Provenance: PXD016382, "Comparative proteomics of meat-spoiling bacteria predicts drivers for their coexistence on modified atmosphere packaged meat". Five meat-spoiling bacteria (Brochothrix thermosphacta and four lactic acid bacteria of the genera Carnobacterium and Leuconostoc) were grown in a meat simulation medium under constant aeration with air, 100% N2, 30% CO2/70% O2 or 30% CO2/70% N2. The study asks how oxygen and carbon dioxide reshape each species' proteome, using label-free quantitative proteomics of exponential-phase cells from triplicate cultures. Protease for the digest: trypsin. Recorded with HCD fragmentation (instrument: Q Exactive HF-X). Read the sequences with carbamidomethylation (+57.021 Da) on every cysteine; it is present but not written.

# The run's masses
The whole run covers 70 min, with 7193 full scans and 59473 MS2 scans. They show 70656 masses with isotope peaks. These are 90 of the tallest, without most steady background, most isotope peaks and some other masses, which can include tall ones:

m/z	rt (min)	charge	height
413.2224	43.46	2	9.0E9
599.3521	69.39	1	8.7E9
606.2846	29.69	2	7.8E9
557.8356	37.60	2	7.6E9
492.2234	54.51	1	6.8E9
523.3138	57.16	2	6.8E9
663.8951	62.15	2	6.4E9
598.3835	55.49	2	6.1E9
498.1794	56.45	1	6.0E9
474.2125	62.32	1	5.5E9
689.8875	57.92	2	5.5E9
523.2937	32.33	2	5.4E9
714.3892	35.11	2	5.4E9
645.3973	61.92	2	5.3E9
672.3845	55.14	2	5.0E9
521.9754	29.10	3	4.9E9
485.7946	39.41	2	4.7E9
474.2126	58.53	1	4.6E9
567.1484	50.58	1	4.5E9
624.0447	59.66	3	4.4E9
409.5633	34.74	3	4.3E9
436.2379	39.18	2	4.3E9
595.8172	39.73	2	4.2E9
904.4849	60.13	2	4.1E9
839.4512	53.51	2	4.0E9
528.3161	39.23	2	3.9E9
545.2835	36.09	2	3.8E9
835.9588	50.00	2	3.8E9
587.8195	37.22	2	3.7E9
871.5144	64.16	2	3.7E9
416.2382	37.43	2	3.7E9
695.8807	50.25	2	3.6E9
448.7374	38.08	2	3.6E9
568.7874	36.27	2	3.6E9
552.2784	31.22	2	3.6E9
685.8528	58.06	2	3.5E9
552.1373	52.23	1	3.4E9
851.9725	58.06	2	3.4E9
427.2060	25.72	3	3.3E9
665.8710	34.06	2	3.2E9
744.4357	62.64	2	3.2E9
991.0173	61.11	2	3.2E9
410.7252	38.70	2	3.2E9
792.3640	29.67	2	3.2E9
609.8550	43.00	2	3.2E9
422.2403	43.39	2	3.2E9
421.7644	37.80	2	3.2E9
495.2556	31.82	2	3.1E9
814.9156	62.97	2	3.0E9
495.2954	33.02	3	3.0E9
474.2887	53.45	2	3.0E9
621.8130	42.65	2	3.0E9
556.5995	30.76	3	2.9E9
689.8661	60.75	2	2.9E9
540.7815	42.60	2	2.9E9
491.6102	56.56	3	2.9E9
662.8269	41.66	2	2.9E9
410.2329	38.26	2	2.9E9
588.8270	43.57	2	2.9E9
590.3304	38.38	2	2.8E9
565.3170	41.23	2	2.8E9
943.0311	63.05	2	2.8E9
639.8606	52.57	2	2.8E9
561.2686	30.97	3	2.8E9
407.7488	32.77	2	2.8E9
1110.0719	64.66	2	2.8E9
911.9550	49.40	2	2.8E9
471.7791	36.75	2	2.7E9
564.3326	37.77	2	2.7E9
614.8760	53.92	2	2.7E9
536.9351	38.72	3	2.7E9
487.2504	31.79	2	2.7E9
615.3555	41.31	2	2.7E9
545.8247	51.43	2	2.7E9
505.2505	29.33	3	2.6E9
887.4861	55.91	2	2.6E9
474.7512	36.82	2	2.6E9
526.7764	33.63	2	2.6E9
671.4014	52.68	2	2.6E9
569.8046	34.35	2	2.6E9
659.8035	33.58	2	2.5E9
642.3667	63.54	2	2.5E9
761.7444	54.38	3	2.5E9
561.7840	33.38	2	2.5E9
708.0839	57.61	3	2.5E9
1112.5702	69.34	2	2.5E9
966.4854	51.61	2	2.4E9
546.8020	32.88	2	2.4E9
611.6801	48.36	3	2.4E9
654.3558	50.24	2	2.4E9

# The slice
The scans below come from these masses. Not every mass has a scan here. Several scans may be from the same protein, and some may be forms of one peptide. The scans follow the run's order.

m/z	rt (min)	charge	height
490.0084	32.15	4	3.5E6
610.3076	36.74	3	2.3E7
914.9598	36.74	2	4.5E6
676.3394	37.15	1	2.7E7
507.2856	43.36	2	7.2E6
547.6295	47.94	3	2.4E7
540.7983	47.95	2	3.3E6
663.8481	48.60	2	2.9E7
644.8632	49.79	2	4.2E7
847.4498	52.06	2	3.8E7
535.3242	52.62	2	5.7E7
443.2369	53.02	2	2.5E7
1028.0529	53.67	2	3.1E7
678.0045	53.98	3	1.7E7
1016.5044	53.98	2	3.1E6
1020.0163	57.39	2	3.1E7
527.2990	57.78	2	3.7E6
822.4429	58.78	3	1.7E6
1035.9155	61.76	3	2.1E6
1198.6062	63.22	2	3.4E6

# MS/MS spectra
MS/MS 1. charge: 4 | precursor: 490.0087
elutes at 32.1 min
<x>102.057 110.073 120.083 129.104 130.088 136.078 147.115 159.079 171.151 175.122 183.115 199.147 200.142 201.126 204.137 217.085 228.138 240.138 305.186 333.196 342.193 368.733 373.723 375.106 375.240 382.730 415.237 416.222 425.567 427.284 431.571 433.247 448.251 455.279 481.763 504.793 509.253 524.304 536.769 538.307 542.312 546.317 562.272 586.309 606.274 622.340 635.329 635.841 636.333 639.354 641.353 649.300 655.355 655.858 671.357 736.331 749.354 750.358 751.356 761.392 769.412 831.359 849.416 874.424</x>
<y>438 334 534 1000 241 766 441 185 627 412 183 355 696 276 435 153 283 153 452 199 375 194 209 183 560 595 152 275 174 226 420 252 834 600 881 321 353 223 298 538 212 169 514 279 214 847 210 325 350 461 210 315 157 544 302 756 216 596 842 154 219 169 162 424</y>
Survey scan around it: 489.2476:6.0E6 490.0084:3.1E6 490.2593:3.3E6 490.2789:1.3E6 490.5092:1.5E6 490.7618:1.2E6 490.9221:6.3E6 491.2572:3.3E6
Explained peaks: 147.115 y1 +K; 204.137 y2 +G; 305.186 y3 +T; 433.247 y4 +Q; 333.196 b6^2; 382.730 b7^2 +V; 448.251 b8^2 +M; 504.793 b9^2 +L; 129.104 y1-18; 130.088 y1-17; 415.237 y4-18; 416.222 y4-17; 831.359 y8-17; 240.138 b2-17; 120.083 b2-18^2; 546.317 b5-18; 373.723 b7-18^2; 102.057 immonium E; 110.073 immonium H
Proposed sequence: KQGIHTVMLTGDNEQTGK
Estimated probability: 90%
Next best: -
Protein: Cadmium-translocating P-type ATPase (cadA, A0A7Z8G4N3)

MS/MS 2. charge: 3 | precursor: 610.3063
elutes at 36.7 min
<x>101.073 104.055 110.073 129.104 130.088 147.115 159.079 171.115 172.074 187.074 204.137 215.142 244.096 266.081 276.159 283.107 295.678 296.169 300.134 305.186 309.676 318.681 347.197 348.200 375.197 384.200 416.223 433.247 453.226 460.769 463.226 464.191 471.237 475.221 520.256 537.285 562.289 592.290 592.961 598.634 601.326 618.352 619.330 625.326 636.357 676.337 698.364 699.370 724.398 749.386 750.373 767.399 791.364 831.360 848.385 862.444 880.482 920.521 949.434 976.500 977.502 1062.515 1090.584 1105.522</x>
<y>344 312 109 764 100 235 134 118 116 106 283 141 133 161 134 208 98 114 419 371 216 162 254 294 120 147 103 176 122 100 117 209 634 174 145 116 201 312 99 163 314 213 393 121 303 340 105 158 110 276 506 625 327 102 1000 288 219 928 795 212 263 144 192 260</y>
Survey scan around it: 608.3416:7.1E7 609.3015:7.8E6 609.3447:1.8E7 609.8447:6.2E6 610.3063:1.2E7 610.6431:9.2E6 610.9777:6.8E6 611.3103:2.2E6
Relative to scan 1, this peptide measures about 128.11 Da lighter. Recurring here: that scan's y1, y2, y3 and y4. Moved by the same mass, divided by the ion's charge: scan 1's b7^2 to 318.681 (b6^2 here), b8^2 to 384.200 (b7^2 here).
Explained peaks: 147.115 y1 +K; 204.137 y2 +G; 305.186 y3 +T; 433.247 y4 +Q; 562.289 y5 +E; 676.337 y6 +N; 791.364 y7 +D; 848.385 y8 +G; 949.434 y9 +T; 475.221 y9^2; 1062.515 y10 +L; 537.285 b5; 636.357 b6 +V; 318.681 b6^2; 767.399 b7 +M; 384.200 b7^2; 880.482 b8 +L; 129.104 y1-18; 130.088 y1-17; 416.223 y4-17; 831.360 y8-17; 520.256 b5-17; 619.330 b6-17; 309.676 b6-18^2; 749.386 b7-18; 750.373 b7-17; 375.197 b7-18^2; 101.073 a1; 159.079 int. TG; 171.115 int. GI; 215.142 int. LT; 244.096 int. NE; 104.055 immonium M; 110.073 immonium H
Proposed sequence: QGIHTVMLTGDNEQTGK
Estimated probability: 99%
Next best: -
Protein: Cadmium-translocating P-type ATPase (cadA, A0A7Z8G4N3)

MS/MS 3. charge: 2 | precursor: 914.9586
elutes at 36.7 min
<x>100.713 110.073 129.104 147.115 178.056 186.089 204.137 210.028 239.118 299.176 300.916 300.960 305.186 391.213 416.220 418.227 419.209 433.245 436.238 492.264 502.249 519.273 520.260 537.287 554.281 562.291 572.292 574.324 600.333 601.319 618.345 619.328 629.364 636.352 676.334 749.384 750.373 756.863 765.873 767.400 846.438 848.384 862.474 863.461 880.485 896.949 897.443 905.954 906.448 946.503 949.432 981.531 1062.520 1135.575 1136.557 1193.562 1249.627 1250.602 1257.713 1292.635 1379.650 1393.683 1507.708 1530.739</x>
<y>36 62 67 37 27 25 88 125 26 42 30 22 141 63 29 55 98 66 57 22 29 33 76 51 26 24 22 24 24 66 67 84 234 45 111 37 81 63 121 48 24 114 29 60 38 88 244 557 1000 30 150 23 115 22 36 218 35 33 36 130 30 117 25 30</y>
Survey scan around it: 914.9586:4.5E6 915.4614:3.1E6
The same neutral mass as scan 2, in a different charge state and at about the same time. Shared peaks include that scan's y2, y3, y4, y5, y6, y8, y9 and y10.
Explained peaks: 147.115 y1 +K; 204.137 y2 +G; 305.186 y3 +T; 433.245 y4 +Q; 562.291 y5 +E; 676.334 y6 +N; 848.384 y8 +GD; 949.432 y9 +T; 1062.520 y10 +L; 1193.562 y11 +M; 1292.635 y12 +V; 1393.683 y13 +T; 1530.739 y14 +H; 765.873 y14^2; 186.089 b2 +QG; 299.176 b3 +I; 436.238 b4 +H; 537.287 b5 +T; 636.352 b6 +V; 767.400 b7 +M; 880.485 b8 +L; 981.531 b9 +T; 129.104 y1-18; 416.220 y4-17; 756.863 y14-18^2; 418.227 b4-18; 419.209 b4-17; 519.273 b5-18; 520.260 b5-17; 618.345 b6-18; 619.328 b6-17; 749.384 b7-18; 750.373 b7-17; 862.474 b8-18; 863.461 b8-17; 1135.575 b11-18; 1136.557 b11-17; 1249.627 b12-18; 1250.602 b12-17; 1379.650 b13-17; 1507.708 b14-17; 905.954 prec-18^2; 906.448 prec-17^2; 239.118 int. HT; 110.073 immonium H
Proposed sequence: QGIHTVMLTGDNEQTGK
Estimated probability: 99%
Next best: -
Protein: Cadmium-translocating P-type ATPase (cadA, A0A7Z8G4N3)

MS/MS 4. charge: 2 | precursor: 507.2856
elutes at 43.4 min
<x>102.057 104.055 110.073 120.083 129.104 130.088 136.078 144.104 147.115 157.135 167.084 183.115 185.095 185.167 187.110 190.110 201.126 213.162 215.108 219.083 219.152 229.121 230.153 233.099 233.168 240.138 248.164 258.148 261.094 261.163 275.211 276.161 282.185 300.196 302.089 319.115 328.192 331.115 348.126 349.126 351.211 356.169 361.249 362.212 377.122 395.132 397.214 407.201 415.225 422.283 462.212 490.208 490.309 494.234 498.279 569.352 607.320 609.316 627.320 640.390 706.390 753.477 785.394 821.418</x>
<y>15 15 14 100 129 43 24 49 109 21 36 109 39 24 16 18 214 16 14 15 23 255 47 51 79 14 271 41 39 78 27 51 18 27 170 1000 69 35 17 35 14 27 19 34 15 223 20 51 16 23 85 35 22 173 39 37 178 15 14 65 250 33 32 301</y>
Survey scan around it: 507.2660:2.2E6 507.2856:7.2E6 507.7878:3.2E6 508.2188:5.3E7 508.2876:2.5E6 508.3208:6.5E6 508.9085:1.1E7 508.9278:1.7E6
Explained peaks: 147.115 y1 +K; 275.211 y2 +K; 422.283 y3 +F; 569.352 y4 +F; 640.390 y5 +A; 753.477 y6 +I; 261.094 b2 +EM; 129.104 y1-18; 130.088 y1-17; 356.169 b3-18; 102.057 a1; 233.099 a2; 498.279 prec-18^2; 104.055 immonium M; 120.083 immonium F
Proposed sequence: EMIAFFKK
Estimated probability: 90%
Next best: -
Protein: Cadmium-translocating P-type ATPase (cadA, A0A7Z8G4N3)

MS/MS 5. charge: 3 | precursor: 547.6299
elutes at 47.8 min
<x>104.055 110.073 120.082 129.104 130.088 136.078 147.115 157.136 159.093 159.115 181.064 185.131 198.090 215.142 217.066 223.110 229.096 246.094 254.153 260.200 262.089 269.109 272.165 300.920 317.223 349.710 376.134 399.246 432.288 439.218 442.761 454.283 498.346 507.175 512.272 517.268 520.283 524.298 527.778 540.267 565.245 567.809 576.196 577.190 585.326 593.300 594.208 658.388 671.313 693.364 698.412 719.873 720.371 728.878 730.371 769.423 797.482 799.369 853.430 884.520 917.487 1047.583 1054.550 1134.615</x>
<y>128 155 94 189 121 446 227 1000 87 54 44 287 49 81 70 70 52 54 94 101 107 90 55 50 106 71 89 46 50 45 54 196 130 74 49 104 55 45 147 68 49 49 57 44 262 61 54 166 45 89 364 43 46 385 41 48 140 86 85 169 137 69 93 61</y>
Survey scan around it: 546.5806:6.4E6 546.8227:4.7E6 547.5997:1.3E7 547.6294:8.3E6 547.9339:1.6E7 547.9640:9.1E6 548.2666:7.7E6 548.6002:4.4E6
Explained peaks: 147.115 y1 +K; 260.200 y2 +L; 432.288 y4 +TA; 658.388 y6 +PE; 917.487 y8 +MQ; 1054.550 y9 +H; 527.778 y9^2; 593.300 y10^2 +M; 693.364 y12^2 +SL; 728.878 y13^2 +A; 185.131 b2 +AI; 129.104 y1-18; 130.088 y1-17; 272.165 y5-18^2; 769.423 y7-17; 719.873 y13-18^2; 720.371 y13-17^2; 157.136 a2; 269.109 int. MH; 104.055 immonium M; 110.073 immonium H
Proposed sequence: AIASLMHMQPETALK
Estimated probability: 99%
Next best: -
Protein: Cadmium-translocating P-type ATPase (cadA, A0A7Z8G4N3)
Likely co-fragmented peptide: M[Oxidation]NNMSYSVLMHGLK, 3+, precursor 547.60. Ions: 262.089 b2; 317.223 y3; 376.134 b3; 454.283 y4; 507.175 b4; 585.326 y5; 594.208 b5; 698.412 y6; 797.482 y7; 884.520 y8; 1047.583 y9; 1134.615 y10

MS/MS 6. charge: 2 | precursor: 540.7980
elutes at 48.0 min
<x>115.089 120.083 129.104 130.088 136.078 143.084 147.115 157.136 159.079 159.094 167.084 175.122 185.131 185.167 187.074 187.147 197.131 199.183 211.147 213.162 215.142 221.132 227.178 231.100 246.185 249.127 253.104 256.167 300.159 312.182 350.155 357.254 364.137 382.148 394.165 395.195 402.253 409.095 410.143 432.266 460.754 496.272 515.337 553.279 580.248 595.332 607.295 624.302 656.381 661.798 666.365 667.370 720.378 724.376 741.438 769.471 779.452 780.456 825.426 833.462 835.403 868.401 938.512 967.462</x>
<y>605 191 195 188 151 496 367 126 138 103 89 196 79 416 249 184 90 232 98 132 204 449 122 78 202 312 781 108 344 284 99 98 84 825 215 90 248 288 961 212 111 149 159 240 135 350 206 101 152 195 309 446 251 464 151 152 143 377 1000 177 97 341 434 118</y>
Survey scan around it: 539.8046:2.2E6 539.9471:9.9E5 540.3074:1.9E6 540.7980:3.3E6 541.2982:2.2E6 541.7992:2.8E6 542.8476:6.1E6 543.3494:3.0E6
Explained peaks: 147.115 y1 +K; 246.185 y2 +V; 432.266 y3 +W; 595.332 y4 +Y; 724.376 y5 +E; 825.426 y6 +T; 938.512 y7 +L; 143.084 b2 +AA; 256.167 b3 +L; 835.403 b7; 129.104 y1-18; 130.088 y1-17; 460.754 y7-18^2; 496.272 y8-18^2; 115.089 a2; 394.165 int. TEY; 580.248 int. TEYW; 136.078 immonium Y; 159.094 immonium W
Proposed sequence: AALTEYWVK
Estimated probability: 99%
Next best: -
Protein: Pseudouridine synthase (CKN69_08115, A0A2R8A017)

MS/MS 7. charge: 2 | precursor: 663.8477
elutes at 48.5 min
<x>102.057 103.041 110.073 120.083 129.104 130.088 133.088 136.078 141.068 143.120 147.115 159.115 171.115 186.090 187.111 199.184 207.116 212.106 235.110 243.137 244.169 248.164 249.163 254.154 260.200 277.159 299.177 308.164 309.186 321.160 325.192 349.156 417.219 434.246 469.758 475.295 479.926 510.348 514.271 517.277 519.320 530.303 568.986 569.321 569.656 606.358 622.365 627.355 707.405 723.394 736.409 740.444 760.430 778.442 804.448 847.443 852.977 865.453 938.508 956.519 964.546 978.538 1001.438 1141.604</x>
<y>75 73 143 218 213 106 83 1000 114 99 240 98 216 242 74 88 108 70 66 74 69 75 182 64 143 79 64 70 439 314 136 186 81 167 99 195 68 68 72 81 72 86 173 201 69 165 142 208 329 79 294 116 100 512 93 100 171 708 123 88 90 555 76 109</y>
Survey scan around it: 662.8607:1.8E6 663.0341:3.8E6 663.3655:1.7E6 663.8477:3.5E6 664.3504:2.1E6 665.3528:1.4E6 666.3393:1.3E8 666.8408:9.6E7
Explained peaks: 147.115 y1 +K; 260.200 y2 +L; 475.295 y4 +SQ; 622.365 y5 +F; 736.409 y6 +N; 865.453 y7 +E; 978.538 y8 +L; 1141.604 y9 +Y; 186.090 b3 +GGA; 349.156 b4 +Y; 129.104 y1-18; 130.088 y1-17; 847.443 y7-18; 321.160 a4; 102.057 immonium E; 120.083 immonium F; 136.078 immonium Y
Proposed sequence: GGAYLENFSQLK
Estimated probability: 99%
Next best: -
Protein: Cadmium-translocating P-type ATPase (cadA, A0A7Z8G4N3)

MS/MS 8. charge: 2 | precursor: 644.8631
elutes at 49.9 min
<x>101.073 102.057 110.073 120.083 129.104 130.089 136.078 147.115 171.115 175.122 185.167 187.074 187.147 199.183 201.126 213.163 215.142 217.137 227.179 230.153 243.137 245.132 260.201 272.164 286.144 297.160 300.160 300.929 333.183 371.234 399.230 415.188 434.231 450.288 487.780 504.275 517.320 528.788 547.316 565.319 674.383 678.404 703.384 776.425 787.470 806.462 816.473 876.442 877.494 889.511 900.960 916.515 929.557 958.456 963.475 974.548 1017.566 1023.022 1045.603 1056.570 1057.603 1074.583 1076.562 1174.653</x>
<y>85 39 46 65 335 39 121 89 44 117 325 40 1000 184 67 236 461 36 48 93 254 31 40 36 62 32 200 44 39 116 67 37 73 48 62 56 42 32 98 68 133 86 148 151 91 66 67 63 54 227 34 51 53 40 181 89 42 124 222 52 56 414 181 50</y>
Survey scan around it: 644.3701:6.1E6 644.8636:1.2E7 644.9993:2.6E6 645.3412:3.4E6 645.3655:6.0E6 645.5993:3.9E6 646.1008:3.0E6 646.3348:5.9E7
Explained peaks: 147.115 y1 +K; 260.201 y2 +I; 504.275 y4 +DE; 674.383 y6 +GI; 787.470 y7 +L; 916.515 y8 +E; 1017.566 y9 +T; 1074.583 y10 +G; 215.142 b2 +TI; 272.164 b3 +G; 129.104 y1-18; 130.089 y1-17; 371.234 y3-18; 1056.570 y10-18; 528.788 y10-18^2; 187.147 a2; 286.144 int. GID; 300.160 int. ELG; 399.230 int. LGID; 415.188 int. GIDE; 102.057 immonium E
Proposed sequence: TIGTELGIDEIK
Estimated probability: 99%
Next best: -
Protein: Cadmium-translocating P-type ATPase (cadA, A0A7Z8G4N3)

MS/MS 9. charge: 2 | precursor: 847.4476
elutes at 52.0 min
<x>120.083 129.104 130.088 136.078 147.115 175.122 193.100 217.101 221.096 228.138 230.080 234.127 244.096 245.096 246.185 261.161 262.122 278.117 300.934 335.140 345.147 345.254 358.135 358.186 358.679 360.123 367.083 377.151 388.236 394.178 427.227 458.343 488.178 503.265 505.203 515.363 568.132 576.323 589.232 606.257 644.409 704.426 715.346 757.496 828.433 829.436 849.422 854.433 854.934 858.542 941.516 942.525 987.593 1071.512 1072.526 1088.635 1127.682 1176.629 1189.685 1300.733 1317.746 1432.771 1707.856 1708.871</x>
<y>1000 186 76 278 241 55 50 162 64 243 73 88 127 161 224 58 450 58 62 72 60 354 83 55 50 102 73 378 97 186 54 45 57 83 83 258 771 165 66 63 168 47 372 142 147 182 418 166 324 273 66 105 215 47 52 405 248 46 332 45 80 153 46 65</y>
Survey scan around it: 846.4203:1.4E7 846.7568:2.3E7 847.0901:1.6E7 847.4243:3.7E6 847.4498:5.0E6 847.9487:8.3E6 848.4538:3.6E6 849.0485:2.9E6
Explained peaks: 147.115 y1 +K; 246.185 y2 +V; 345.254 y3 +V; 458.343 y4 +I; 515.363 y5 +G; 644.409 y6 +E; 757.496 y7 +L; 858.542 y8 +T; 987.593 y9 +E; 1088.635 y10 +T; 1189.685 y11 +T; 1317.746 y12 +Q; 1432.771 y13 +D; 262.122 b2 +FN; 377.151 b3 +D; 606.257 b5 +QT; 129.104 y1-18; 130.088 y1-17; 245.096 b2-17; 360.123 b3-17; 589.232 b5-17; 234.127 a2; 230.080 int. ND; 244.096 int. DQ; 345.147 int. DQT; 120.083 immonium F
Proposed sequence: FNDQTTETLEGIVVK
Estimated probability: 99%
Next best: -
Protein: Cadmium-translocating P-type ATPase (cadA, A0A7Z8G4N3)
Likely co-fragmented peptide: GALKEEANAEGYESFIIPDDVGGR, 3+, precursor 846.42. Ions: 175.122 y1; 388.236 y4; 503.265 y5; 715.346 y7; 828.433 y8; 941.516 y9

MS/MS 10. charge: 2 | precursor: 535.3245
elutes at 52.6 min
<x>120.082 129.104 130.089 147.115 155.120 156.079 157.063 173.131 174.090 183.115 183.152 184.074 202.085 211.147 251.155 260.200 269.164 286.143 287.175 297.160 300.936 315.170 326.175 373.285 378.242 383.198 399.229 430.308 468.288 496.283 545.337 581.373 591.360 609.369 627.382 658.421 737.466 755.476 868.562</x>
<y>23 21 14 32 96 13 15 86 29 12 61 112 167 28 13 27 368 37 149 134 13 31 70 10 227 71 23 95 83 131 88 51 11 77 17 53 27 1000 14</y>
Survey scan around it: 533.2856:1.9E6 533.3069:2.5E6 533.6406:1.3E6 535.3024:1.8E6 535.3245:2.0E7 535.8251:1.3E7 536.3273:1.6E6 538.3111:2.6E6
Explained peaks: 147.115 y1 +K; 260.200 y2 +L; 373.285 y3 +L; 430.308 y4 +G; 545.337 y5 +D; 658.421 y6 +I; 755.476 y7 +P; 378.242 y7^2; 868.562 y8 +I; 202.085 b3 +GGS; 315.170 b4 +I; 129.104 y1-18; 130.089 y1-17; 737.466 y7-18; 184.074 b3-18; 297.160 b4-18; 174.090 a3; 287.175 a4; 183.152 int. IP-28; 211.147 int. IP; 286.143 int. IDG; 326.175 int. PID; 383.198 int. PIDG; 399.229 int. IDGL; 496.283 int. PIDGL; 609.369 int. PIDGLL
Proposed sequence: GGSIPIDGLLK
Estimated probability: 99%
Next best: -
Protein: Cadmium-translocating P-type ATPase (cadA, A0A7Z8G4N3)

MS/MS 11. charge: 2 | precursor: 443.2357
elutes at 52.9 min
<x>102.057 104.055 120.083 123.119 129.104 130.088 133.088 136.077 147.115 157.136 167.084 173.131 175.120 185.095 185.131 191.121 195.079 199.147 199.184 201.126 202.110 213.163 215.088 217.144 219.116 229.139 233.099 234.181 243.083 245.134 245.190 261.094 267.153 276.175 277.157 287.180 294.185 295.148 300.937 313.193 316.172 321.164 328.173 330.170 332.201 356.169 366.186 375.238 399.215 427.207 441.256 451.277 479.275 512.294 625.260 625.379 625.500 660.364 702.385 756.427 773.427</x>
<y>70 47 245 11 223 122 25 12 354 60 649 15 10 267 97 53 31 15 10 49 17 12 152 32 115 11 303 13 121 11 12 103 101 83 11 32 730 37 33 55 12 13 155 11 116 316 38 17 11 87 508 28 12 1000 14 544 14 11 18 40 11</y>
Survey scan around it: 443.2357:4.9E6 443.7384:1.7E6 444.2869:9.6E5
Against scan 4, this peptide measures about 128.10 Da lighter. Shared peaks include scan 4's b2 and y1. Shifted by that mass: scan 4's y3 to 294.185 (y2 here), y4 to 441.256 (y3 here), y5 to 512.294 (y4 here), y6 to 625.379 (y5 here).
Explained peaks: 147.115 y1 +K; 294.185 y2 +F; 441.256 y3 +F; 512.294 y4 +A; 625.379 y5 +I; 313.193 y5^2; 756.427 y6 +M; 261.094 b2 +EM; 129.104 y1-18; 130.088 y1-17; 276.175 y2-18; 277.157 y2-17; 243.083 b2-18; 356.169 b3-18; 427.207 b4-18; 102.057 a1; 233.099 a2; 157.136 int. IA-28; 185.131 int. IA; 191.121 int. AF-28; 219.116 int. AF; 245.134 int. MI; 267.153 int. FF-28; 295.148 int. FF; 316.172 int. MIA; 332.201 int. IAF; 366.186 int. AFF; 479.275 int. IAFF; 104.055 immonium M; 120.083 immonium F
Proposed sequence: EMIAFFK
Estimated probability: 99%
Next best: -
Protein: Cadmium-translocating P-type ATPase (cadA, A0A7Z8G4N3)

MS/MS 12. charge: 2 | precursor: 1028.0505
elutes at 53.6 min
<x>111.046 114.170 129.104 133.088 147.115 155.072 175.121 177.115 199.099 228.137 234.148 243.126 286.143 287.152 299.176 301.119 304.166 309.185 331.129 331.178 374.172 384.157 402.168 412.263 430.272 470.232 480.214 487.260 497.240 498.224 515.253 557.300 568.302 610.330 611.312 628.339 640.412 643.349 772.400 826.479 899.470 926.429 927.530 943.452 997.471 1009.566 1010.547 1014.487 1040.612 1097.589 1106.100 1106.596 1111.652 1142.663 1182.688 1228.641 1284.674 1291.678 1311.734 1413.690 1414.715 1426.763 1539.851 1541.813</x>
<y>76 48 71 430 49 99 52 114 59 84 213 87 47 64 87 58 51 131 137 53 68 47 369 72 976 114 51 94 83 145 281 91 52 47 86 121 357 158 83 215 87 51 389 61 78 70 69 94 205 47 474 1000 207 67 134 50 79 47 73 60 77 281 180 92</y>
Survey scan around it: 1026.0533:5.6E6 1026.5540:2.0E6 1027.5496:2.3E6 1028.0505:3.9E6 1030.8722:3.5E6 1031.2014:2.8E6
Explained peaks: 147.115 y1 +K; 234.148 y2 +S; 430.272 y4 +PV; 640.412 y6 +PI; 826.479 y8 +GE; 927.530 y9 +T; 1040.612 y10 +I; 1111.652 y11 +A; 1182.688 y12 +A; 1311.734 y13 +E; 1426.763 y14 +D; 1539.851 y15 +I; 331.129 b3 +TDN; 402.168 b4 +A; 515.253 b5 +L; 628.339 b6 +I; 943.452 b9 +DEA; 1014.487 b10 +A; 129.104 y1-18; 412.263 y4-18; 384.157 b4-18; 497.240 b5-18; 498.224 b5-17; 610.330 b6-18; 611.312 b6-17; 926.429 b9-17; 374.172 a4; 487.260 a5; 299.176 int. NAL; 301.119 int. DNA
Proposed sequence: TDNALIDEAAITGEPIPVSK via the M+1 peak
Estimated probability: 99%
Next best: -
Protein: Cadmium-translocating P-type ATPase (cadA, A0A7Z8G4N3)

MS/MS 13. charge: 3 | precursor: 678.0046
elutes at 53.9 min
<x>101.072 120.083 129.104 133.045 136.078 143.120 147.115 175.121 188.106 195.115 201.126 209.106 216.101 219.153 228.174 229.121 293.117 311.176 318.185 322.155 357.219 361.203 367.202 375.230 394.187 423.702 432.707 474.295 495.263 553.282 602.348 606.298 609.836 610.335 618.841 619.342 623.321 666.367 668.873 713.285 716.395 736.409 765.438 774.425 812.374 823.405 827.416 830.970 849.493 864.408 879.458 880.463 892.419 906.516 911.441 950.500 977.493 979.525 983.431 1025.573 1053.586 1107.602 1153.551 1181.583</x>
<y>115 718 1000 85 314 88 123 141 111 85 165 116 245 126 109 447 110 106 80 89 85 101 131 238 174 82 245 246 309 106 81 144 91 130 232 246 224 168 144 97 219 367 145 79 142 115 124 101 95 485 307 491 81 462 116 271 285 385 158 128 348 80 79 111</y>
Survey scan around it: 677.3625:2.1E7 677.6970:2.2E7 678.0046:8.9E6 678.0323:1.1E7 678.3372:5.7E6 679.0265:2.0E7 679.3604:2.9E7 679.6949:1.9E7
Explained peaks: 175.121 y1 +R; 361.203 y2 +W; 602.348 y4 +QL; 716.395 y5 +N; 879.458 y6 +Y; 950.500 y7 +A; 229.121 b2 +DI; 823.405 b8; 983.431 b9 +C; 1153.551 b11 +VA; 201.126 a2; 101.072 immonium Q; 133.045 immonium C(cam); 136.078 immonium Y
Proposed sequence: DITGHGLECVAYNQLWR
Estimated probability: 99%
Next best: -
Protein: Cadmium-translocating P-type ATPase (cadA, A0A7Z8G4N3)
Likely co-fragmented peptide: AHANPSTQGLFGIIQGAGYK, 3+, precursor 677.36. Ions: 147.115 y1; 209.106 b2; 367.202 y3; 394.187 b4; 495.263 y5; 623.321 y6; 736.409 y7; 849.493 y8; 864.408 b9; 906.516 y9; 977.493 b10; 1053.586 y10; 1181.583 b12

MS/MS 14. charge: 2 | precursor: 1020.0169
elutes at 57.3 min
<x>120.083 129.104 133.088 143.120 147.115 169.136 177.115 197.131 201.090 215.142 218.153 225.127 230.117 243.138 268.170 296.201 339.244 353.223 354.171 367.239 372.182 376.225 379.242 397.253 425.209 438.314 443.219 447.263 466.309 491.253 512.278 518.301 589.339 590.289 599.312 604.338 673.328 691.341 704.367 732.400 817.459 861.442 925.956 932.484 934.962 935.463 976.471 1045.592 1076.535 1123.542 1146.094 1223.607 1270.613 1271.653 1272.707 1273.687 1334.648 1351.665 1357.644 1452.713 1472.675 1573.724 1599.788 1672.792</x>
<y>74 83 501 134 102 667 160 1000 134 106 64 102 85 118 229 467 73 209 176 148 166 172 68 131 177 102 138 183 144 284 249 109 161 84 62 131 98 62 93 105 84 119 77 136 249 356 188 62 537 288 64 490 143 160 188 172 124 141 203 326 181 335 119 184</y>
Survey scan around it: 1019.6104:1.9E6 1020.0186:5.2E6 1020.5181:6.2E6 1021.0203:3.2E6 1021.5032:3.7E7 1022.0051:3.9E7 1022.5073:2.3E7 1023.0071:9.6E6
Explained peaks: 147.115 y1 +K; 376.225 y3 +TQ; 491.253 y4 +D; 604.338 y5 +I; 732.400 y6 +Q; 861.442 y7 +E; 976.471 y8 +D; 1123.542 y9 +F; 1270.613 y10 +F; 1357.644 y11 +S; 1472.675 y12 +D; 1573.724 y13 +T; 1672.792 y14 +V; 934.962 y16^2 +PV; 268.170 b3 +GIP; 367.239 b4 +V; 466.309 b5 +V; 129.104 y1-18; 925.956 y16-18^2; 143.120 a2; 339.244 a4; 438.314 a5; 296.201 int. PVV; 397.253 int. PVVT; 512.278 int. PVVTD; 599.312 int. PVVTDS; 120.083 immonium F; 935.463 y16^2 13C
Proposed sequence: GIPVVTDSFFDEQIDTQK
Estimated probability: 99%
Next best: -
Protein: Cadmium-translocating P-type ATPase (cadA, A0A7Z8G4N3)

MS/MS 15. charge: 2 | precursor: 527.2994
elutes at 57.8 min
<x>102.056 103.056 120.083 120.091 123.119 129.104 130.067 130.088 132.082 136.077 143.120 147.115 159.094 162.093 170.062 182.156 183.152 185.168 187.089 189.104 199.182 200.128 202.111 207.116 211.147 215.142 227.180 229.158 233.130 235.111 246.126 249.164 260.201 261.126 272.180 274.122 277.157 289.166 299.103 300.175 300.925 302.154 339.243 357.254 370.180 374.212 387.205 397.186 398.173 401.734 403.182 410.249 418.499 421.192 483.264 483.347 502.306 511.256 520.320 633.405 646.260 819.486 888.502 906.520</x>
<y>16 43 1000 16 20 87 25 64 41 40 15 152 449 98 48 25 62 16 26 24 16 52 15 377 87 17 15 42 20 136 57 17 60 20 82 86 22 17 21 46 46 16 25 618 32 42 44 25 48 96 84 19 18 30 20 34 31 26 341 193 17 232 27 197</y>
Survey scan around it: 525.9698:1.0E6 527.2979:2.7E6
Explained peaks: 147.115 y1 +K; 260.201 y2 +L; 357.254 y3 +P; 520.320 y4 +Y; 633.405 y5 +I; 819.486 y6 +W; 410.249 y6^2; 906.520 y7 +S; 235.111 b2 +FS; 421.192 b3 +W; 129.104 y1-18; 130.088 y1-17; 339.243 y3-18; 502.306 y4-18; 401.734 y6-17^2; 888.502 y7-18; 403.182 b3-18; 207.116 a2; 183.152 int. PL-28; 211.147 int. PL; 233.130 int. YP-28; 246.126 int. SW-28; 249.164 int. IY-28; 261.126 int. YP; 272.180 int. WI-28; 274.122 int. SW; 277.157 int. IY; 300.175 int. WI; 374.212 int. IYP; 387.205 int. SWI; 120.083 immonium F; 136.077 immonium Y; 159.094 immonium W
Proposed sequence: FSWIYPLK
Estimated probability: 99%
Next best: -
Protein: Pseudouridine synthase (CKN69_08115, A0A2R8A017)

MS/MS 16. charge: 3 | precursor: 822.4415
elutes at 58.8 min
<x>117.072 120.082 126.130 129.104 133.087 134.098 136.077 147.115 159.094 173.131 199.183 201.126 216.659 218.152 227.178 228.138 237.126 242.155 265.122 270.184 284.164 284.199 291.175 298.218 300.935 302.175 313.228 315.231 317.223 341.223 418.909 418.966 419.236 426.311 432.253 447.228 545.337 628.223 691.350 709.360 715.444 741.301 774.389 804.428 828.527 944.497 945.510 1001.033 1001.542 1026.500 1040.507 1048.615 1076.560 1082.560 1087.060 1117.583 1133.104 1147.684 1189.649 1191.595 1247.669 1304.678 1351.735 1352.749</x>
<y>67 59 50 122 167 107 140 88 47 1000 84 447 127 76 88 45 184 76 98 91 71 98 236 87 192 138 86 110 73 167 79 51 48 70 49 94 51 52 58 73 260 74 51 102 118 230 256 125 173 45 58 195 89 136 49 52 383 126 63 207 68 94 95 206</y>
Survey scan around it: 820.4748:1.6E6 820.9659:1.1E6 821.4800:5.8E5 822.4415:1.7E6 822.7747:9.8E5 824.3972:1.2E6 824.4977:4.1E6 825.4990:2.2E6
Explained peaks: 147.115 y1 +K; 218.152 y2 +A; 317.223 y3 +V; 432.253 y4 +D; 545.337 y5 +L; 715.444 y7 +GL; 828.527 y8 +I; 1048.615 y10 +GY; 1147.684 y11 +V; 944.497 y17^2; 1001.033 y18^2 +I; 1082.560 y19^2 +Y; 1133.104 y20^2 +T; 201.126 b2 +TV; 302.175 b3 +T; 709.360 b12^2; 129.104 y1-18; 284.164 b3-18; 447.228 b4-18; 173.131 a2; 199.183 int. LL-28; 227.178 int. LL; 237.126 int. TY-28; 242.155 int. QI; 265.122 int. TY; 284.199 int. IGL; 136.077 immonium Y; 1001.542 y18^2 13C
Proposed sequence: TVTYISCDHQIVGYIGLLDVAK
Estimated probability: 99%
Next best: -
Protein: Cadmium-translocating P-type ATPase (cadA, A0A7Z8G4N3)
Likely co-fragmented peptide: VGIAIDMPLTMEVQK, 2+, precursor 822.95. Ions: 270.184 b3; 341.223 b4; 1076.560 y9; 1191.595 y10; 1304.678 y11

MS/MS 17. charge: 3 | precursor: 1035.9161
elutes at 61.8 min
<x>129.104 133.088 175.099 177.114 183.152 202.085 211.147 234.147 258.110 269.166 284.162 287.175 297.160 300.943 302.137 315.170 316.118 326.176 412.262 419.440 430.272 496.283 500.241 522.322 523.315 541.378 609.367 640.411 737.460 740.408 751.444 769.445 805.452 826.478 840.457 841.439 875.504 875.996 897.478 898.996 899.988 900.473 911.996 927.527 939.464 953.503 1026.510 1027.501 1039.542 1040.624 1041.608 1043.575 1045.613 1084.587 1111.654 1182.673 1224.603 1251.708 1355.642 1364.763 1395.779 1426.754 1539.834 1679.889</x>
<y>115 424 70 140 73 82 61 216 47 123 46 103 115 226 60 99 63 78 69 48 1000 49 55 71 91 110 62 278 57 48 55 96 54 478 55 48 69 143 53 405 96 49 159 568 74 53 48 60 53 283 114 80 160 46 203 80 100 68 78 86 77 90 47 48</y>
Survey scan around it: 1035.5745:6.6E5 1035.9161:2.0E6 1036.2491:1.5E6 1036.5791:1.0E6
Explained peaks: 234.147 y2 +SK; 430.272 y4 +PV; 640.411 y6 +PI; 826.478 y8 +GE; 927.527 y9 +T; 1111.654 y11 +AI; 1426.754 y14 +DEA; 1539.834 y15 +I; 1395.779 y27^2; 202.085 b3 +GGS; 315.170 b4 +I; 129.104 y1-18; 412.262 y4-18; 751.444 y7-18; 297.160 b4-18; 953.503 b19-17^2; 287.175 a4; 183.152 int. IP-28; 211.147 int. IP; 284.162 int. PVS; 316.118 int. DEA; 326.176 int. PID; 496.283 int. PIDGL; 609.367 int. PIDGLL
Proposed sequence: GGSIPIDGLLKTDNALIDEAAITGEPIPVSK via the M+1 peak
Estimated probability: 90%
Next best: -
Protein: Cadmium-translocating P-type ATPase (cadA, A0A7Z8G4N3)

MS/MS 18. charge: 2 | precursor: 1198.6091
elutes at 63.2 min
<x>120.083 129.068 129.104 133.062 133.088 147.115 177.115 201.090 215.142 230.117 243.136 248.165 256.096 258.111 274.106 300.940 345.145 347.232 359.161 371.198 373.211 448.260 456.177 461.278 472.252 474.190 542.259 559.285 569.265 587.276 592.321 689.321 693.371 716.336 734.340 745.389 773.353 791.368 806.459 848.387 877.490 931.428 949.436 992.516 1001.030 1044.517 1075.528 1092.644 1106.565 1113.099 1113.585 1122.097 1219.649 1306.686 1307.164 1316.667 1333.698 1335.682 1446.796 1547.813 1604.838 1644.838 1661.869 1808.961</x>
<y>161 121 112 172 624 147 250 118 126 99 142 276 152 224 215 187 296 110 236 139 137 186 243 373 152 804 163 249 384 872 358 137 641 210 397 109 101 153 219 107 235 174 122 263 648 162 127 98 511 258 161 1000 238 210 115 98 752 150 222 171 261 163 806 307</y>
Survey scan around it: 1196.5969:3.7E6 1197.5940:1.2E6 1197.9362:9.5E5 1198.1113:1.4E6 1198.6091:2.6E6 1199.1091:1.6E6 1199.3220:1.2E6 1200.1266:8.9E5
Explained peaks: 147.115 y1 +K; 248.165 y2 +T; 347.232 y3 +V; 461.278 y4 +N; 592.321 y5 +M; 693.371 y6 +T; 806.459 y7 +L; 877.490 y8 +A; 992.516 y9 +D; 1106.565 y10 +N; 1219.649 y11 +L; 1333.698 y12 +N; 1446.796 y13 +I; 1547.813 y14 +T; 1604.838 y15 +G; 1661.869 y16 +G; 1808.961 y17 +F; 274.106 b3 +DTG; 345.145 b4 +A; 474.190 b5 +E; 587.276 b6 +L; 734.340 b7 +F; 791.368 b8 +G; 848.387 b9 +G; 949.436 b10 +T; 129.104 y1-18; 1316.667 y12-17; 1644.838 y16-17; 256.096 b3-18; 456.177 b5-18; 569.265 b6-18; 716.336 b7-18; 773.353 b8-18; 931.428 b10-18; 1044.517 b11-18; 129.068 int. GA; 201.090 int. AE; 215.142 int. TI; 230.117 int. TGA; 243.136 int. EL; 258.111 int. GAE; 359.161 int. TGAE; 371.198 int. GAEL; 120.083 immonium F
Proposed sequence: DTGAELFGGTINLNDALTMNVTK via the M+1 peak
Estimated probability: 99%
Next best: -
Protein: Cadmium-translocating P-type ATPase (cadA, A0A7Z8G4N3)

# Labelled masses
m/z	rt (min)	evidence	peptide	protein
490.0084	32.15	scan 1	KQGIHTVMLTGDNEQTGK	cadA
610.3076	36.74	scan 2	QGIHTVMLTGDNEQTGK	cadA
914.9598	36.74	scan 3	QGIHTVMLTGDNEQTGK	cadA
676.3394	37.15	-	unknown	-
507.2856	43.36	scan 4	EMIAFFKK	cadA
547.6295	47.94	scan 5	AIASLMHMQPETALK	cadA
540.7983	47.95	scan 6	AALTEYWVK	Pseudouridine synthase (A0A2R8A017)
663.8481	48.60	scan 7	GGAYLENFSQLK	cadA
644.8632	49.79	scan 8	TIGTELGIDEIK	cadA
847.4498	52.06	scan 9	FNDQTTETLEGIVVK	cadA
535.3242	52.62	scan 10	GGSIPIDGLLK	cadA
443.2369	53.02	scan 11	EMIAFFK	cadA
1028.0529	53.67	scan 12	TDNALIDEAAITGEPIPVSK via the M+1 peak	cadA
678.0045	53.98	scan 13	DITGHGLECVAYNQLWR	cadA
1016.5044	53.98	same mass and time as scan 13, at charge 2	DITGHGLECVAYNQLWR	cadA
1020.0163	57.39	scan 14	GIPVVTDSFFDEQIDTQK	cadA
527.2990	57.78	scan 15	FSWIYPLK	Pseudouridine synthase (A0A2R8A017)
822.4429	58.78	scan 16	TVTYISCDHQIVGYIGLLDVAK	cadA
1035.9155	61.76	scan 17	GGSIPIDGLLKTDNALIDEAAITGEPIPVSK via the M+1 peak	cadA
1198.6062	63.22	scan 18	DTGAELFGGTINLNDALTMNVTK via the M+1 peak	cadA

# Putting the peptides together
- Scans 1, 2, 3, 4, 5, 7, 8, 9, 10, 11, 12, 13, 14, 16, 17 and 18: 15 peptides of Cadmium-translocating P-type ATPase (cadA, A0A7Z8G4N3). These scans cover residues 110-124, 150-203, 304-315, 328-345, 369-400, 430-451 and 456-492 of its 625 residues.
- Scans 6 and 15: 2 peptides of Pseudouridine synthase (CKN69_08115, A0A2R8A017). These scans cover residues 3-10 and 203-211 of its 302 residues.